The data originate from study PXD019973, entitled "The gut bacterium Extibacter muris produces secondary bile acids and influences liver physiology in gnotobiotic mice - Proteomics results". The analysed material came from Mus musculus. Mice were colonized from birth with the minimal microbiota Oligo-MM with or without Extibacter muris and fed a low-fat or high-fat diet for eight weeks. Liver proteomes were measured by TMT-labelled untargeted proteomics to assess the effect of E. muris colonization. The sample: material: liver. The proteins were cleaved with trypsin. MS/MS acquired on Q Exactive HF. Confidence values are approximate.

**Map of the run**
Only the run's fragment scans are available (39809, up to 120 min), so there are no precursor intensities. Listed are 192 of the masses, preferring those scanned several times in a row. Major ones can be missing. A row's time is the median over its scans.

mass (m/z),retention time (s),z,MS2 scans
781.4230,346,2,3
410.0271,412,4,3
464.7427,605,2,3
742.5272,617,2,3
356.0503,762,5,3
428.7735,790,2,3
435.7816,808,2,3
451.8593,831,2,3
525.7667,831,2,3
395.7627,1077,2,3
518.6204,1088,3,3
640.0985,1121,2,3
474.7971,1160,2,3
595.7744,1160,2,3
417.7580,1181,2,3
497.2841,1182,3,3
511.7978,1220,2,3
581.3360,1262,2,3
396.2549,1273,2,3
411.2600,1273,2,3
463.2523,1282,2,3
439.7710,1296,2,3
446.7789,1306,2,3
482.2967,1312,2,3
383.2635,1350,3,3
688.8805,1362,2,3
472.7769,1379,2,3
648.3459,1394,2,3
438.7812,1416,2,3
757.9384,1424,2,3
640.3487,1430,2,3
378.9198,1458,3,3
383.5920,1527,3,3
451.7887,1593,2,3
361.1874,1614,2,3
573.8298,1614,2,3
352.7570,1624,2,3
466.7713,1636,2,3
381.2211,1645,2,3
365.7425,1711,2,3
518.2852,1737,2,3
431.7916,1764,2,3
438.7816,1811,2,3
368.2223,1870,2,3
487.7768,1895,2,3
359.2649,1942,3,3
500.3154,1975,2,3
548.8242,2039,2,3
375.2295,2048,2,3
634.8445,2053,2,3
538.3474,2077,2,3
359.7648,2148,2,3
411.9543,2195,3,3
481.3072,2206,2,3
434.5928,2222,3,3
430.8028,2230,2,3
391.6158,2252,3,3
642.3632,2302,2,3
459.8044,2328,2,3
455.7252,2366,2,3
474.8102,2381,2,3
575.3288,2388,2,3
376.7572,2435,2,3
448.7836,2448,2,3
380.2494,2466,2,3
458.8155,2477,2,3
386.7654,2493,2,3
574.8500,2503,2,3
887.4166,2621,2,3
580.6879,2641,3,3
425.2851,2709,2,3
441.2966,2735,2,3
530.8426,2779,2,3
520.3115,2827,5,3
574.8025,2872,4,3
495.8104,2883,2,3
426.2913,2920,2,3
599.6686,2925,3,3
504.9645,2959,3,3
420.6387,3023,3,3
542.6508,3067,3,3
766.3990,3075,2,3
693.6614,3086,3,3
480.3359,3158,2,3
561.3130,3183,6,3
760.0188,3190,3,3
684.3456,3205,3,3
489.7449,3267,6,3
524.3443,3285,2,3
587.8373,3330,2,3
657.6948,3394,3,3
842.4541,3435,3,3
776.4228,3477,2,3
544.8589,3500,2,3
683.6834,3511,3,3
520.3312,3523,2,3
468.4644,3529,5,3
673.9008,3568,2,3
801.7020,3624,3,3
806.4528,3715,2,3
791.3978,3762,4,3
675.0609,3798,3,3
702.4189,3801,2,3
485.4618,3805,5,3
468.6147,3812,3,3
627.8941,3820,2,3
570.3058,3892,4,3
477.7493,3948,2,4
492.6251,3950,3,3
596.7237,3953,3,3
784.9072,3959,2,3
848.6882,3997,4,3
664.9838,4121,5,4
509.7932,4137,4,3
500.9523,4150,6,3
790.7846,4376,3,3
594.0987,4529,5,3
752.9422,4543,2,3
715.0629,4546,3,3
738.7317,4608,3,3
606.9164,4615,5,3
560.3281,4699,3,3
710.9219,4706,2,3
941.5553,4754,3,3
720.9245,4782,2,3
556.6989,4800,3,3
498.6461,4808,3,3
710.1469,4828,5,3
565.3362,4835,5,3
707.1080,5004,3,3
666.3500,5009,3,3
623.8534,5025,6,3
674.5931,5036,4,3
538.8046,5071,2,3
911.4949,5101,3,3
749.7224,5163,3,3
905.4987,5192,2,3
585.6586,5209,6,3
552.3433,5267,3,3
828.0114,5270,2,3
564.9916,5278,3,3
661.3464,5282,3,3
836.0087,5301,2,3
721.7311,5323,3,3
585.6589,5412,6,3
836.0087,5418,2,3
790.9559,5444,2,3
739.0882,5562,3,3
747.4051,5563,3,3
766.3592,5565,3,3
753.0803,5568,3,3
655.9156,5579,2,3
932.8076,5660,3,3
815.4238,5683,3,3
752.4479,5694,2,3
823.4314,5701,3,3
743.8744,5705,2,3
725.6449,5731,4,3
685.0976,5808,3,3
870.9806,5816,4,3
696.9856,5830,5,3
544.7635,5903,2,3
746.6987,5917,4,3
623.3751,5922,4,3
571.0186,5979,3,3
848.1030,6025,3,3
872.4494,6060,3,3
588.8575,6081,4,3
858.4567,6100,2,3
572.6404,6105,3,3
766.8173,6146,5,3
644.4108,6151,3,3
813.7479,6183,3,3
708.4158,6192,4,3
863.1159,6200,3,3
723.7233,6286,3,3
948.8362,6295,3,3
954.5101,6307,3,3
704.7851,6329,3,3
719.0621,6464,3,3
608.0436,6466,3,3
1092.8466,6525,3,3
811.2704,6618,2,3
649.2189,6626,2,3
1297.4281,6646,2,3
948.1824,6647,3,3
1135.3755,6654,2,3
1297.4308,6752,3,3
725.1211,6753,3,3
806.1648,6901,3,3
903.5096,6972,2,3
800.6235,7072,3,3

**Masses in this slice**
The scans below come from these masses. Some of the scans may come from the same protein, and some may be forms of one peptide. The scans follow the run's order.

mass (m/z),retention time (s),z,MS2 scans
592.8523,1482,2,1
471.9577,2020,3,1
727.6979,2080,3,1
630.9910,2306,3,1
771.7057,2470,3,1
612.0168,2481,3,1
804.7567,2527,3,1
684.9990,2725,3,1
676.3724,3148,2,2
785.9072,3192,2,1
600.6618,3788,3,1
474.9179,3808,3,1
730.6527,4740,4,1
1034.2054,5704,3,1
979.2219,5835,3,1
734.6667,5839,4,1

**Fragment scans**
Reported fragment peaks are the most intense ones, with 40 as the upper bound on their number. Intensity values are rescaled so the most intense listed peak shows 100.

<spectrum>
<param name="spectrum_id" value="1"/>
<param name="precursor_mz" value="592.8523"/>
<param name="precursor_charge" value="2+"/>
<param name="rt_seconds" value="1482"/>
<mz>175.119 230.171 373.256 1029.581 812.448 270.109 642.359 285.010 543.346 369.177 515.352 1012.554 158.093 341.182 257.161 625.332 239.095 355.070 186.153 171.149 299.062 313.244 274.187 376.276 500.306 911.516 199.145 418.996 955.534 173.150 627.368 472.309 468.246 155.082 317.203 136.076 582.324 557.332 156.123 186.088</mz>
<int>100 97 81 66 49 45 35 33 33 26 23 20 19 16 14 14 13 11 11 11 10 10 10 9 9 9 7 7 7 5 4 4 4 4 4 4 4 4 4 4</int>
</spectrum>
ID: ANK(+229.16)PGDVVR
Reliability: almost certain
Not ruled out: none
From: Cytosol aminopeptidase (Lap3, Q9CPY7)
Ion assignments: [(175.119, "y1"), (230.171, "intact tag"), (373.256, "y3"), (812.448, "b6"), (270.109, "internal PGD"), (642.359, "y6"), (543.346, "b3"), (369.177, "internal PGDV"), (515.352, "a3"), (158.093, "a2"), (257.161, "y2-NH3"), (625.332, "y6-NH3"), (171.149, "internal VV-CO"), (274.187, "y2"), (911.516, "b7"), (199.145, "internal VV"), (627.368, "internal K(+229.16)PGD"), (472.309, "internal NK(+229.16)"), (468.246, "internal PGDVV"), (155.082, "internal PG"), (557.332, "y8++"), (186.088, "b2")]

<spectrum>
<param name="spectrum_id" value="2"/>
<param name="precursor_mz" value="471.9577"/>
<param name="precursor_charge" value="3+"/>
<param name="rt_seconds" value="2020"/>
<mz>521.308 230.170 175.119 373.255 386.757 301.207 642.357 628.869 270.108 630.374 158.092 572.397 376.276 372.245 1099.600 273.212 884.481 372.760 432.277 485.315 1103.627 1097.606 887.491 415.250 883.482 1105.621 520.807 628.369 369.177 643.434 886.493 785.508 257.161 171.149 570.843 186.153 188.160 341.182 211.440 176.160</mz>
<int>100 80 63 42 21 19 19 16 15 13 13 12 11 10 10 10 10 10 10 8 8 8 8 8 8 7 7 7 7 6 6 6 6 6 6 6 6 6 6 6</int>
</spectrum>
Relative to scan 1, the neutral mass is about 229.16 Da heavier. Recurring here: that scan's y1, y3 and y6. Shifted by that mass: scan 1's b2 to 415.250.
ID: (+229.16)-ANK(+229.16)PGDVVR
Reliability: almost certain
Not ruled out: none
From: Cytosol aminopeptidase (Lap3, Q9CPY7)
Ion assignments: [(521.308, "b6++"), (230.170, "intact tag"), (175.119, "y1"), (373.255, "y3"), (386.757, "b3++"), (301.207, "b1"), (642.357, "y6"), (270.108, "internal PGD"), (158.092, "y1-NH3"), (273.212, "a1"), (415.250, "b2"), (369.177, "internal PGDV"), (257.161, "y2-NH3"), (570.843, "b7++")]

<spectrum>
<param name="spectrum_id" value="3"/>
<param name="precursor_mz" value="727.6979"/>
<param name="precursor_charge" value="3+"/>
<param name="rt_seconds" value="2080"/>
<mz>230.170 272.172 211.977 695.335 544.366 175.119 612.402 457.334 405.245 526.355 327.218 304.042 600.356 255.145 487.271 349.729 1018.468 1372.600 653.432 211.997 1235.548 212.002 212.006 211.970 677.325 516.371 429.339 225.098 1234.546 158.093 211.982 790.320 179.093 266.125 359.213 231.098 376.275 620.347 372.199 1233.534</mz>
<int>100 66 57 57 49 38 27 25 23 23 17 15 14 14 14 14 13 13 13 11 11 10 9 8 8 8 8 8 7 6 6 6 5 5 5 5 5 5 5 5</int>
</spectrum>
ID: (+229.16)-KVSHQGYGSTTEFEEPR
Reliability: highly likely
Not ruled out: K(+229.16)VSHQGYGSTTEFEEPR [less likely]
From: Alpha-2-macroglobulin receptor-associated protein (Lrpap1, P55302)
Ion assignments (best match): [(230.170, "intact tag"), (272.172, "y2"), (544.366, "b3"), (175.119, "y1"), (457.334, "b2"), (405.245, "b5++"), (526.355, "b3-H2O"), (255.145, "y2-NH3"), (1372.600, "y12"), (677.325, "y5"), (516.371, "a3"), (429.339, "a2"), (158.093, "y1-NH3")]

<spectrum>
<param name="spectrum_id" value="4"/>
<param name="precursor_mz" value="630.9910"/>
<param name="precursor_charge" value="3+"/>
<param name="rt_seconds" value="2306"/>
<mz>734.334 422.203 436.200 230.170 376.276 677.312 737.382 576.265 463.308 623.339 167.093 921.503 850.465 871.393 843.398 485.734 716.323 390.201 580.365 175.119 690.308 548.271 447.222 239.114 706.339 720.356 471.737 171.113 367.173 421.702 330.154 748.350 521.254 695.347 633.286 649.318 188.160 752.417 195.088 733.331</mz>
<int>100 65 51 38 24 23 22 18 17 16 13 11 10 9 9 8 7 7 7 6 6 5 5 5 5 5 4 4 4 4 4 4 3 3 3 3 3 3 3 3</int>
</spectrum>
ID: (+229.16)-C(+57.02)GETGHVAINC(+57.02)SK(+229.16)
Reliability: almost certain
Not ruled out: none
From: CCHC-type zinc finger nucleic acid binding protein (Cnbp, P53996)
Ion assignments: [(734.334, "b5"), (436.200, "b6++"), (230.170, "intact tag"), (376.276, "y1"), (677.312, "b4"), (737.382, "y4"), (576.265, "b3"), (463.308, "y2"), (623.339, "y3"), (167.093, "internal GH-CO"), (921.503, "y6"), (850.465, "y5"), (871.393, "b6"), (843.398, "a6"), (485.734, "b7++"), (716.323, "b5-H2O"), (390.201, "b1"), (548.271, "a3"), (447.222, "b2"), (706.339, "a5"), (720.356, "y4-NH3"), (171.113, "internal VA"), (521.254, "b8++"), (649.318, "a4"), (195.088, "internal GH")]

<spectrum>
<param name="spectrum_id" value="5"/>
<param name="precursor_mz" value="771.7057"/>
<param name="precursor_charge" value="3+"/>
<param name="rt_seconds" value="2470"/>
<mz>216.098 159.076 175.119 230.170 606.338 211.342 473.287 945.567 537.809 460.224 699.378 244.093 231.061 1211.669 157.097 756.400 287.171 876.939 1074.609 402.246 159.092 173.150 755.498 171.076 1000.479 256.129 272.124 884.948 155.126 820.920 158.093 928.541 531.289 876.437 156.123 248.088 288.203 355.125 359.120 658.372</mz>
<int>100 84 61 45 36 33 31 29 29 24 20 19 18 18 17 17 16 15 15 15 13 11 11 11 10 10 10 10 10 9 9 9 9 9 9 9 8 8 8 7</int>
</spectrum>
ID: SAGVDDQENWHEGK(+229.16)ENIR
Reliability: almost certain
Not ruled out: none
From: Cytosol aminopeptidase (Lap3, Q9CPY7)
Ion assignments: [(216.098, "b3"), (159.076, "b2"), (175.119, "y1"), (230.170, "intact tag"), (606.338, "y8++"), (473.287, "y6++"), (945.567, "y6"), (537.809, "y7++"), (699.378, "y9++"), (244.093, "internal DQ"), (231.061, "internal DD"), (1211.669, "y8"), (157.097, "internal GV"), (756.400, "y10++"), (876.939, "y12-NH3++ isotope"), (1074.609, "y7"), (402.246, "y3"), (159.092, "immonium W"), (272.124, "internal GVD"), (884.948, "y12++"), (820.920, "y11++"), (158.093, "y1-NH3"), (928.541, "y6-NH3"), (531.289, "y4"), (876.437, "y12-NH3++"), (288.203, "y2"), (359.120, "internal DDQ"), (658.372, "internal GK(+229.16)EN")]

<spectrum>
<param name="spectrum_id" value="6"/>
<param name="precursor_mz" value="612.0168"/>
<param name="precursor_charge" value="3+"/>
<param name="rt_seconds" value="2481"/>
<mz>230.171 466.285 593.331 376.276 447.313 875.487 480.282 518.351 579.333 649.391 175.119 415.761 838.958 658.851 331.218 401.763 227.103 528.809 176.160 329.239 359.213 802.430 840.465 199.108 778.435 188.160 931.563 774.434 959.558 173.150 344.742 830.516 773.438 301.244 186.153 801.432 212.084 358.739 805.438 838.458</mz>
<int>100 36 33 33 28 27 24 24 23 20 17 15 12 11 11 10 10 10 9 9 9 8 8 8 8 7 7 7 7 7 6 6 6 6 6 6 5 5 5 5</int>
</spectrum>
ID: (+229.16)-EK(+229.16)NEPEMAAK(+229.16)
Reliability: almost certain
Not ruled out: none
From: Alpha-2-macroglobulin receptor-associated protein (Lrpap1, P55302)
Ion assignments: [(230.171, "intact tag"), (593.331, "b6++"), (376.276, "y1"), (447.313, "y2"), (875.487, "y6"), (480.282, "b4++"), (518.351, "y3"), (649.391, "y4"), (415.761, "b3++"), (658.851, "b7++"), (331.218, "a1"), (227.103, "internal EP"), (528.809, "b5++"), (359.213, "b1"), (199.108, "internal EP-CO"), (778.435, "y5"), (931.563, "a4"), (959.558, "b4"), (830.516, "b3"), (358.739, "b2++")]

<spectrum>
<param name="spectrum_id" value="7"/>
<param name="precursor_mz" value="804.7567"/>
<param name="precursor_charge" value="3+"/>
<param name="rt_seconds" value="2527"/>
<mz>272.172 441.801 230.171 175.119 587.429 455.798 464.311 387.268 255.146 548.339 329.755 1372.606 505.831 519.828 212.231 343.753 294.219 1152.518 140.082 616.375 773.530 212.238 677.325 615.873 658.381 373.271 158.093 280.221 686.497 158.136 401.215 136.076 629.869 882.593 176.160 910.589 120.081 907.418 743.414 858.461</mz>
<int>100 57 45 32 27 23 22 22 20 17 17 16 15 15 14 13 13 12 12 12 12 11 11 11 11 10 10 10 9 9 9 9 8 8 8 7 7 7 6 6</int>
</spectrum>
ID: (+229.16)-K(+229.16)VSHQGYGSTTEFEEPR at M+2
Reliability: almost certain
Not ruled out: none
From: Alpha-2-macroglobulin receptor-associated protein (Lrpap1, P55302)
Ion assignments: [(272.172, "y2"), (230.171, "intact tag"), (175.119, "y1"), (587.429, "b1"), (455.798, "b4++"), (387.268, "b3++"), (255.146, "y2-NH3"), (548.339, "b6++"), (1372.606, "y12"), (519.828, "b5++"), (343.753, "b2++"), (294.219, "b1++"), (1152.518, "y10"), (773.530, "b3"), (677.325, "y5"), (658.381, "b8++"), (158.093, "y1-NH3"), (686.497, "b2"), (401.215, "y3"), (136.076, "immonium Y"), (629.869, "b7++"), (882.593, "a4"), (910.589, "b4"), (120.081, "immonium F"), (907.418, "y7"), (743.414, "b10-H2O++"), (858.461, "b12-H2O++")]

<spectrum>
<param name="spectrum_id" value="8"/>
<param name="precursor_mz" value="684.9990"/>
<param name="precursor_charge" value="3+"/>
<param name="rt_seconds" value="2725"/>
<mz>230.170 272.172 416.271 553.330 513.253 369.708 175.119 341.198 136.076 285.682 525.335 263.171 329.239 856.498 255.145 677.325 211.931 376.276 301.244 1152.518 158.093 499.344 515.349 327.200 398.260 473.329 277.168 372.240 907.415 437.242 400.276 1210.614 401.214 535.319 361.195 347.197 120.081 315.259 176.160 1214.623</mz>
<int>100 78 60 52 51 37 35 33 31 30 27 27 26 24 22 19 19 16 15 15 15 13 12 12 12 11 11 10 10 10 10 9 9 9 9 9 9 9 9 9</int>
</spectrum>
Relative to scan 3, this peptide measures about 128.10 Da lighter. The peaks in common include scan 3's y1, y2 and y5. Moved by the same mass, divided by the ion's charge: scan 3's b2 to 329.239 (b1 here), b3 to 416.271 (b2 here), b5++ to 341.198 (b4++ here).
ID: (+229.16)-VSHQGYGSTTEFEEPR
Reliability: almost certain
Not ruled out: none
From: Alpha-2-macroglobulin receptor-associated protein (Lrpap1, P55302)
Ion assignments: [(230.170, "intact tag"), (272.172, "y2"), (416.271, "b2"), (553.330, "b3"), (369.708, "b5++"), (175.119, "y1"), (341.198, "b4++"), (136.076, "immonium Y"), (525.335, "a3"), (329.239, "b1"), (255.145, "y2-NH3"), (677.325, "y5"), (301.244, "a1"), (1152.518, "y10"), (158.093, "y1-NH3"), (398.260, "b2-H2O"), (277.168, "b3++"), (907.415, "y7"), (401.214, "y3"), (535.319, "b3-H2O"), (361.195, "b5-NH3++"), (120.081, "immonium F")]

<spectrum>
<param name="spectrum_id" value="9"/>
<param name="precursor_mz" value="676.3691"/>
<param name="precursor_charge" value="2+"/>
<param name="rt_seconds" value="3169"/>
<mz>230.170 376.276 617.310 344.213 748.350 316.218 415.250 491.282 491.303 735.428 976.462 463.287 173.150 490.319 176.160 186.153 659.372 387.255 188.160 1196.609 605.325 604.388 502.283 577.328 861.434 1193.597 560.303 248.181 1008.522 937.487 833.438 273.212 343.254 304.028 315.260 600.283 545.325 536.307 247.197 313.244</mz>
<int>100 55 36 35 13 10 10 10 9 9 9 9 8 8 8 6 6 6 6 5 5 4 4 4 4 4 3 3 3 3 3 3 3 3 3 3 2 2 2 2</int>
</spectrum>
ID: (+229.16)-NASDMIDK(+229.16)
Reliability: almost certain
Not ruled out: none
From: ATP synthase F(1) complex subunit gamma, mitochondrial (Atp5f1c, Q91VR2)
Ion assignments: [(230.170, "intact tag"), (376.276, "y1"), (617.310, "b4"), (344.213, "b1"), (748.350, "b5"), (316.218, "a1"), (415.250, "b2"), (491.303, "y2"), (735.428, "y4"), (976.462, "b7"), (387.255, "a2"), (604.388, "y3"), (502.283, "b3"), (861.434, "b6"), (1008.522, "y7"), (937.487, "y6"), (833.438, "a6"), (600.283, "b4-NH3")]

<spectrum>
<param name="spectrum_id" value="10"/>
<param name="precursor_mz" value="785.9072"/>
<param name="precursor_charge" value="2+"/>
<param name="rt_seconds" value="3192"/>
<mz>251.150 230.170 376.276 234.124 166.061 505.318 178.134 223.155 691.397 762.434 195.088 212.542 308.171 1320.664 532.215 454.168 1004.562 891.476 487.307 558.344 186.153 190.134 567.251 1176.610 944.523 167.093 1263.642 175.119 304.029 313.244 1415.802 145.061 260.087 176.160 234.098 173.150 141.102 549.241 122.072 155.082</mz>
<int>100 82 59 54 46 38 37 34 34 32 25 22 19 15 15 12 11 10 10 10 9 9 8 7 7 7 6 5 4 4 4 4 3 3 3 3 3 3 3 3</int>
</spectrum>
ID: LHGSGDLEAWEK(+229.16)
Reliability: almost certain
Not ruled out: none
From: Cytosol aminopeptidase (Lap3, Q9CPY7)
Ion assignments: [(251.150, "b2"), (230.170, "intact tag"), (376.276, "y1"), (505.318, "y2"), (223.155, "a2"), (691.397, "y3"), (762.434, "y4"), (195.088, "internal HG"), (308.171, "b3"), (1320.664, "y10"), (1004.562, "y6"), (891.476, "y5"), (487.307, "y2-H2O"), (567.251, "b6"), (1176.610, "y8"), (167.093, "internal HG-CO"), (1263.642, "y9"), (145.061, "internal GS"), (260.087, "internal SGD"), (549.241, "b6-H2O")]

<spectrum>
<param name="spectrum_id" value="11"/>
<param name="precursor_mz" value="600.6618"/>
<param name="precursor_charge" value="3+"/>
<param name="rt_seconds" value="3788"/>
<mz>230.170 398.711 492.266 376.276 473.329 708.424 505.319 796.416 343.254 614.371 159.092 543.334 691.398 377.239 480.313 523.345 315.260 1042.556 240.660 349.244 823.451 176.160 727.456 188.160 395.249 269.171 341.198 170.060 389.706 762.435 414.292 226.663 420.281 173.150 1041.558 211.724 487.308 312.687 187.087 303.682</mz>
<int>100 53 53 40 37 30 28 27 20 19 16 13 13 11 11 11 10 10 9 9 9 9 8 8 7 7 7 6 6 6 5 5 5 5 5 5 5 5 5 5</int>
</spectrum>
Compared with scan 10, the neutral mass is about 229.16 Da heavier. Shared peaks include that scan's y1, y2, y3 and y4. Shifted by that mass: that scan's b2 to 480.313, b6 to 796.416.
ID: (+229.16)-LHGSGDLEAWEK(+229.16)
Reliability: almost certain
Not ruled out: none
From: Cytosol aminopeptidase (Lap3, Q9CPY7)
Ion assignments: [(230.170, "intact tag"), (398.711, "b6++"), (376.276, "y1"), (505.319, "y2"), (796.416, "b6"), (343.254, "b1"), (159.092, "immonium W"), (691.398, "y3"), (480.313, "b2"), (315.260, "a1"), (240.660, "b2++"), (269.171, "b3++"), (341.198, "b5++"), (389.706, "b6-H2O++"), (762.435, "y4"), (487.308, "y2-H2O"), (312.687, "b4++"), (303.682, "b4-H2O++")]

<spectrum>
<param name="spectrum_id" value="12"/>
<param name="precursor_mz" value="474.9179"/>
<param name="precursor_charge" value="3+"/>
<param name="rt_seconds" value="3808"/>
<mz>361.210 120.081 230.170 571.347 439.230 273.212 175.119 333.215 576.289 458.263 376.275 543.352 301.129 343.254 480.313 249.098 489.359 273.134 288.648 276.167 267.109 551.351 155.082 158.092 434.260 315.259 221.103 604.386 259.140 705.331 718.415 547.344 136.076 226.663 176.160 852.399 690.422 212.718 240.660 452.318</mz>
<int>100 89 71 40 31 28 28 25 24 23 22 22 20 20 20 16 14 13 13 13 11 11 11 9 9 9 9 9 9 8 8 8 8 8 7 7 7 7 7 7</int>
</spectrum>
ID: (+229.16)-MPLFEHYTR
Reliability: almost certain
Not ruled out: none
From: Cytosol aminopeptidase (Lap3, Q9CPY7)
Ion assignments: [(361.210, "b1"), (120.081, "immonium F"), (230.170, "intact tag"), (571.347, "b3"), (439.230, "y3"), (175.119, "y1"), (333.215, "a1"), (576.289, "y4"), (458.263, "b2"), (543.352, "a3"), (301.129, "internal HY"), (249.098, "internal EH-H2O"), (273.134, "internal HY-CO"), (288.648, "y4++"), (276.167, "y2"), (267.109, "internal EH"), (158.092, "y1-NH3"), (259.140, "y2-NH3"), (705.331, "y5"), (718.415, "b4"), (136.076, "immonium Y"), (852.399, "y6"), (690.422, "a4")]

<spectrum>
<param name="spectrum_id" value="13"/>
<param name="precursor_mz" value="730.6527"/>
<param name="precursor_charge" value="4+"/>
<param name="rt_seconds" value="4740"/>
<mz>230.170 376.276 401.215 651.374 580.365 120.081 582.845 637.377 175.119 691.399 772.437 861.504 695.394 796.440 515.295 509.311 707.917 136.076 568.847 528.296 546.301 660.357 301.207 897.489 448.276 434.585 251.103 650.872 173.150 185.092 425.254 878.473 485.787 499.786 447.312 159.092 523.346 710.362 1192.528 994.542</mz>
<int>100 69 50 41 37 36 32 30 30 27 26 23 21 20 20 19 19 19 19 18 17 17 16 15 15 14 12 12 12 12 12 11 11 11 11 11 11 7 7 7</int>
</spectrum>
ID: (+229.16)-AFPDK(+229.16)FHLEPTSPPTTDGFK(+229.16)
Reliability: almost certain
Not ruled out: none
From: Glycogen [starch] synthase, liver (Gys2, Q8VCB3)
Ion assignments: [(230.170, "intact tag"), (376.276, "y1"), (651.374, "b7++"), (580.365, "y3"), (120.081, "immonium F"), (582.845, "b6++"), (772.437, "b9++"), (695.394, "y4"), (796.440, "y5"), (515.295, "b9+++"), (509.311, "b5++"), (707.917, "b8++"), (546.301, "y8++"), (660.357, "b4"), (301.207, "b1"), (897.489, "y6"), (448.276, "b2"), (434.585, "b7+++"), (185.092, "internal SP"), (523.346, "y2"), (994.542, "y7")]

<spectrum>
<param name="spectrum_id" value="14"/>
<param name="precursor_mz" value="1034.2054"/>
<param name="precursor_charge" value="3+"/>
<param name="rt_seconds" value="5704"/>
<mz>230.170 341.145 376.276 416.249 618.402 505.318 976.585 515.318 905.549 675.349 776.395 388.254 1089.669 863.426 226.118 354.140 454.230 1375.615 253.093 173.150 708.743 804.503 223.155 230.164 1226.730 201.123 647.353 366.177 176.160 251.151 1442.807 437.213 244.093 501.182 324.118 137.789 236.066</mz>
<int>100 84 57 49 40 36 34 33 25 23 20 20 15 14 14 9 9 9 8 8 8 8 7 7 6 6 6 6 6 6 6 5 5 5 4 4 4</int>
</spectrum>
ID: (+229.16)-WVC(+57.02)TSGDPQDLAVTDHLATSVLEK(+229.16)
Reliability: almost certain
Not ruled out: none
From: Urocanate hydratase (Uroc1, Q8VC12)
Ion assignments: [(230.170, "intact tag"), (341.145, "internal DPQ"), (376.276, "y1"), (416.249, "b1"), (618.402, "y3"), (505.318, "y2"), (976.585, "y7"), (515.318, "b2"), (905.549, "y6"), (675.349, "b3"), (776.395, "b4"), (388.254, "a1"), (1089.669, "y8"), (863.426, "b5"), (226.118, "internal PQ"), (354.140, "internal TDH"), (454.230, "internal PQDL"), (1375.615, "b10"), (253.093, "internal DH"), (804.503, "y5"), (223.155, "internal HL-CO"), (1226.730, "y9"), (201.123, "internal VT"), (647.353, "a3"), (366.177, "internal DHL"), (251.151, "internal HL"), (1442.807, "y11"), (437.213, "internal DHLA"), (244.093, "internal QD")]

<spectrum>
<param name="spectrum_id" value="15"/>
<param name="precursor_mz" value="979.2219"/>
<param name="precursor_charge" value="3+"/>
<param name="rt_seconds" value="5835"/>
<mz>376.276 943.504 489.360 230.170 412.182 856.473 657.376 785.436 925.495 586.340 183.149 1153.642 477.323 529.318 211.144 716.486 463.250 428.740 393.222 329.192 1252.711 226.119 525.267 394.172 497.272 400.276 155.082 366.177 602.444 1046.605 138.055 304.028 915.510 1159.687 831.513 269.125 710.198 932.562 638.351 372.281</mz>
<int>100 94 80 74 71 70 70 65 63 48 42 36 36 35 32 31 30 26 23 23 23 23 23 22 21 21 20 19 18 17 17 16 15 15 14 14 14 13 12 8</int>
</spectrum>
ID: (+229.16)-GIEGAQASPLVPGAGEIINTDNIIK(+229.16)
Reliability: almost certain
Not ruled out: none
From: ATP-binding cassette sub-family D member 3 (Abcd3, P55096)
Ion assignments: [(376.276, "y1"), (943.504, "b8"), (489.360, "y2"), (230.170, "intact tag"), (412.182, "internal PGAGE"), (856.473, "b7"), (657.376, "b5"), (785.436, "b6"), (925.495, "b8-H2O"), (586.340, "b4"), (183.149, "internal PL-CO"), (1153.642, "b10"), (529.318, "b3"), (211.144, "internal PL"), (716.486, "y4"), (1252.711, "b11"), (226.119, "internal PGA"), (525.267, "internal PGAGEI"), (400.276, "b2"), (155.082, "internal PG"), (602.444, "y3"), (1046.605, "y7"), (915.510, "a8"), (1159.687, "y8"), (831.513, "y5"), (932.562, "y6"), (372.281, "a2")]

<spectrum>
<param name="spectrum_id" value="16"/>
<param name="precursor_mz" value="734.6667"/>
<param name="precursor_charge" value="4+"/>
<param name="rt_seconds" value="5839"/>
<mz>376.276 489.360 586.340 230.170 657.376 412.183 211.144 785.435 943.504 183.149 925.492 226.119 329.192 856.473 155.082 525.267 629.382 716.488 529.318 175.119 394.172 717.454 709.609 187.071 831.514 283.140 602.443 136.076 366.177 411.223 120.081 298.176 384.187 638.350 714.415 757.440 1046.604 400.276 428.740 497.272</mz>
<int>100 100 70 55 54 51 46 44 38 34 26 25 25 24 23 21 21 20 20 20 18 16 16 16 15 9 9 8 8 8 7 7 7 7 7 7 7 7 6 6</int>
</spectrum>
The same neutral mass as scan 15, at another charge and at about the same time. The peaks in common include that scan's b7, b8, y1, y2, y3, y4, y5 and y7.
ID: (+229.16)-GIEGAQASPLVPGAGEIINTDNIIK(+229.16)
Reliability: almost certain
Not ruled out: none
From: ATP-binding cassette sub-family D member 3 (Abcd3, P55096)
Ion assignments: [(376.276, "y1"), (489.360, "y2"), (586.340, "b4"), (230.170, "intact tag"), (657.376, "b5"), (412.183, "internal PGAGE"), (211.144, "internal PL"), (785.435, "b6"), (943.504, "b8"), (183.149, "internal PL-CO"), (925.492, "b8-H2O"), (226.119, "internal PGA"), (856.473, "b7"), (155.082, "internal PG"), (525.267, "internal PGAGEI"), (629.382, "a5"), (716.488, "y4"), (529.318, "b3"), (187.071, "internal EG"), (831.514, "y5"), (283.140, "internal PGAG"), (602.443, "y3"), (298.176, "internal SPL"), (384.187, "internal QASP"), (757.440, "a6"), (1046.604, "y7"), (400.276, "b2")]

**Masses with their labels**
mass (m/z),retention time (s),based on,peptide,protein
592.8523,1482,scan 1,ANK(+229.16)PGDVVR,Lap3
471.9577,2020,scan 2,(+229.16)-ANK(+229.16)PGDVVR,Lap3
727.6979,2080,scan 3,(+229.16)-KVSHQGYGSTTEFEEPR (site uncertain),Lrpap1
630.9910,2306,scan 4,(+229.16)-C(+57.02)GETGHVAINC(+57.02)SK(+229.16),Cnbp
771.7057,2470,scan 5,SAGVDDQENWHEGK(+229.16)ENIR,Lap3
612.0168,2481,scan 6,(+229.16)-EK(+229.16)NEPEMAAK(+229.16),Lrpap1
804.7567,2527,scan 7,(+229.16)-K(+229.16)VSHQGYGSTTEFEEPR at M+2,Lrpap1
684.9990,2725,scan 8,(+229.16)-VSHQGYGSTTEFEEPR,Lrpap1
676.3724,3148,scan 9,(+229.16)-NASDMIDK(+229.16),Atp5f1c
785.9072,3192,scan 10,LHGSGDLEAWEK(+229.16),Lap3
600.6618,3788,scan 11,(+229.16)-LHGSGDLEAWEK(+229.16),Lap3
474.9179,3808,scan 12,(+229.16)-MPLFEHYTR,Lap3
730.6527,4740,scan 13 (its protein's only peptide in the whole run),(+229.16)-AFPDK(+229.16)FHLEPTSPPTTDGFK(+229.16),Gys2 (rests on one peptide)
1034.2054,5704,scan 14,(+229.16)-WVC(+57.02)TSGDPQDLAVTDHLATSVLEK(+229.16),Uroc1
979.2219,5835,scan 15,(+229.16)-GIEGAQASPLVPGAGEIINTDNIIK(+229.16),Abcd3
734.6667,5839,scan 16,(+229.16)-GIEGAQASPLVPGAGEIINTDNIIK(+229.16),Abcd3

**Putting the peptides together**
- Scans 1, 2, 5, 10, 11 and 12: 4 peptides of Cytosol aminopeptidase (Lap3, Q9CPY7). These scans cover residues 105-122, 177-188, 343-351 and 432-440 of its 519 residues.
- Scans 3, 6, 7 and 8: 3 peptides of Alpha-2-macroglobulin receptor-associated protein (Lrpap1, P55302). These scans cover residues 41-50 and 243-259 of its 360 residues.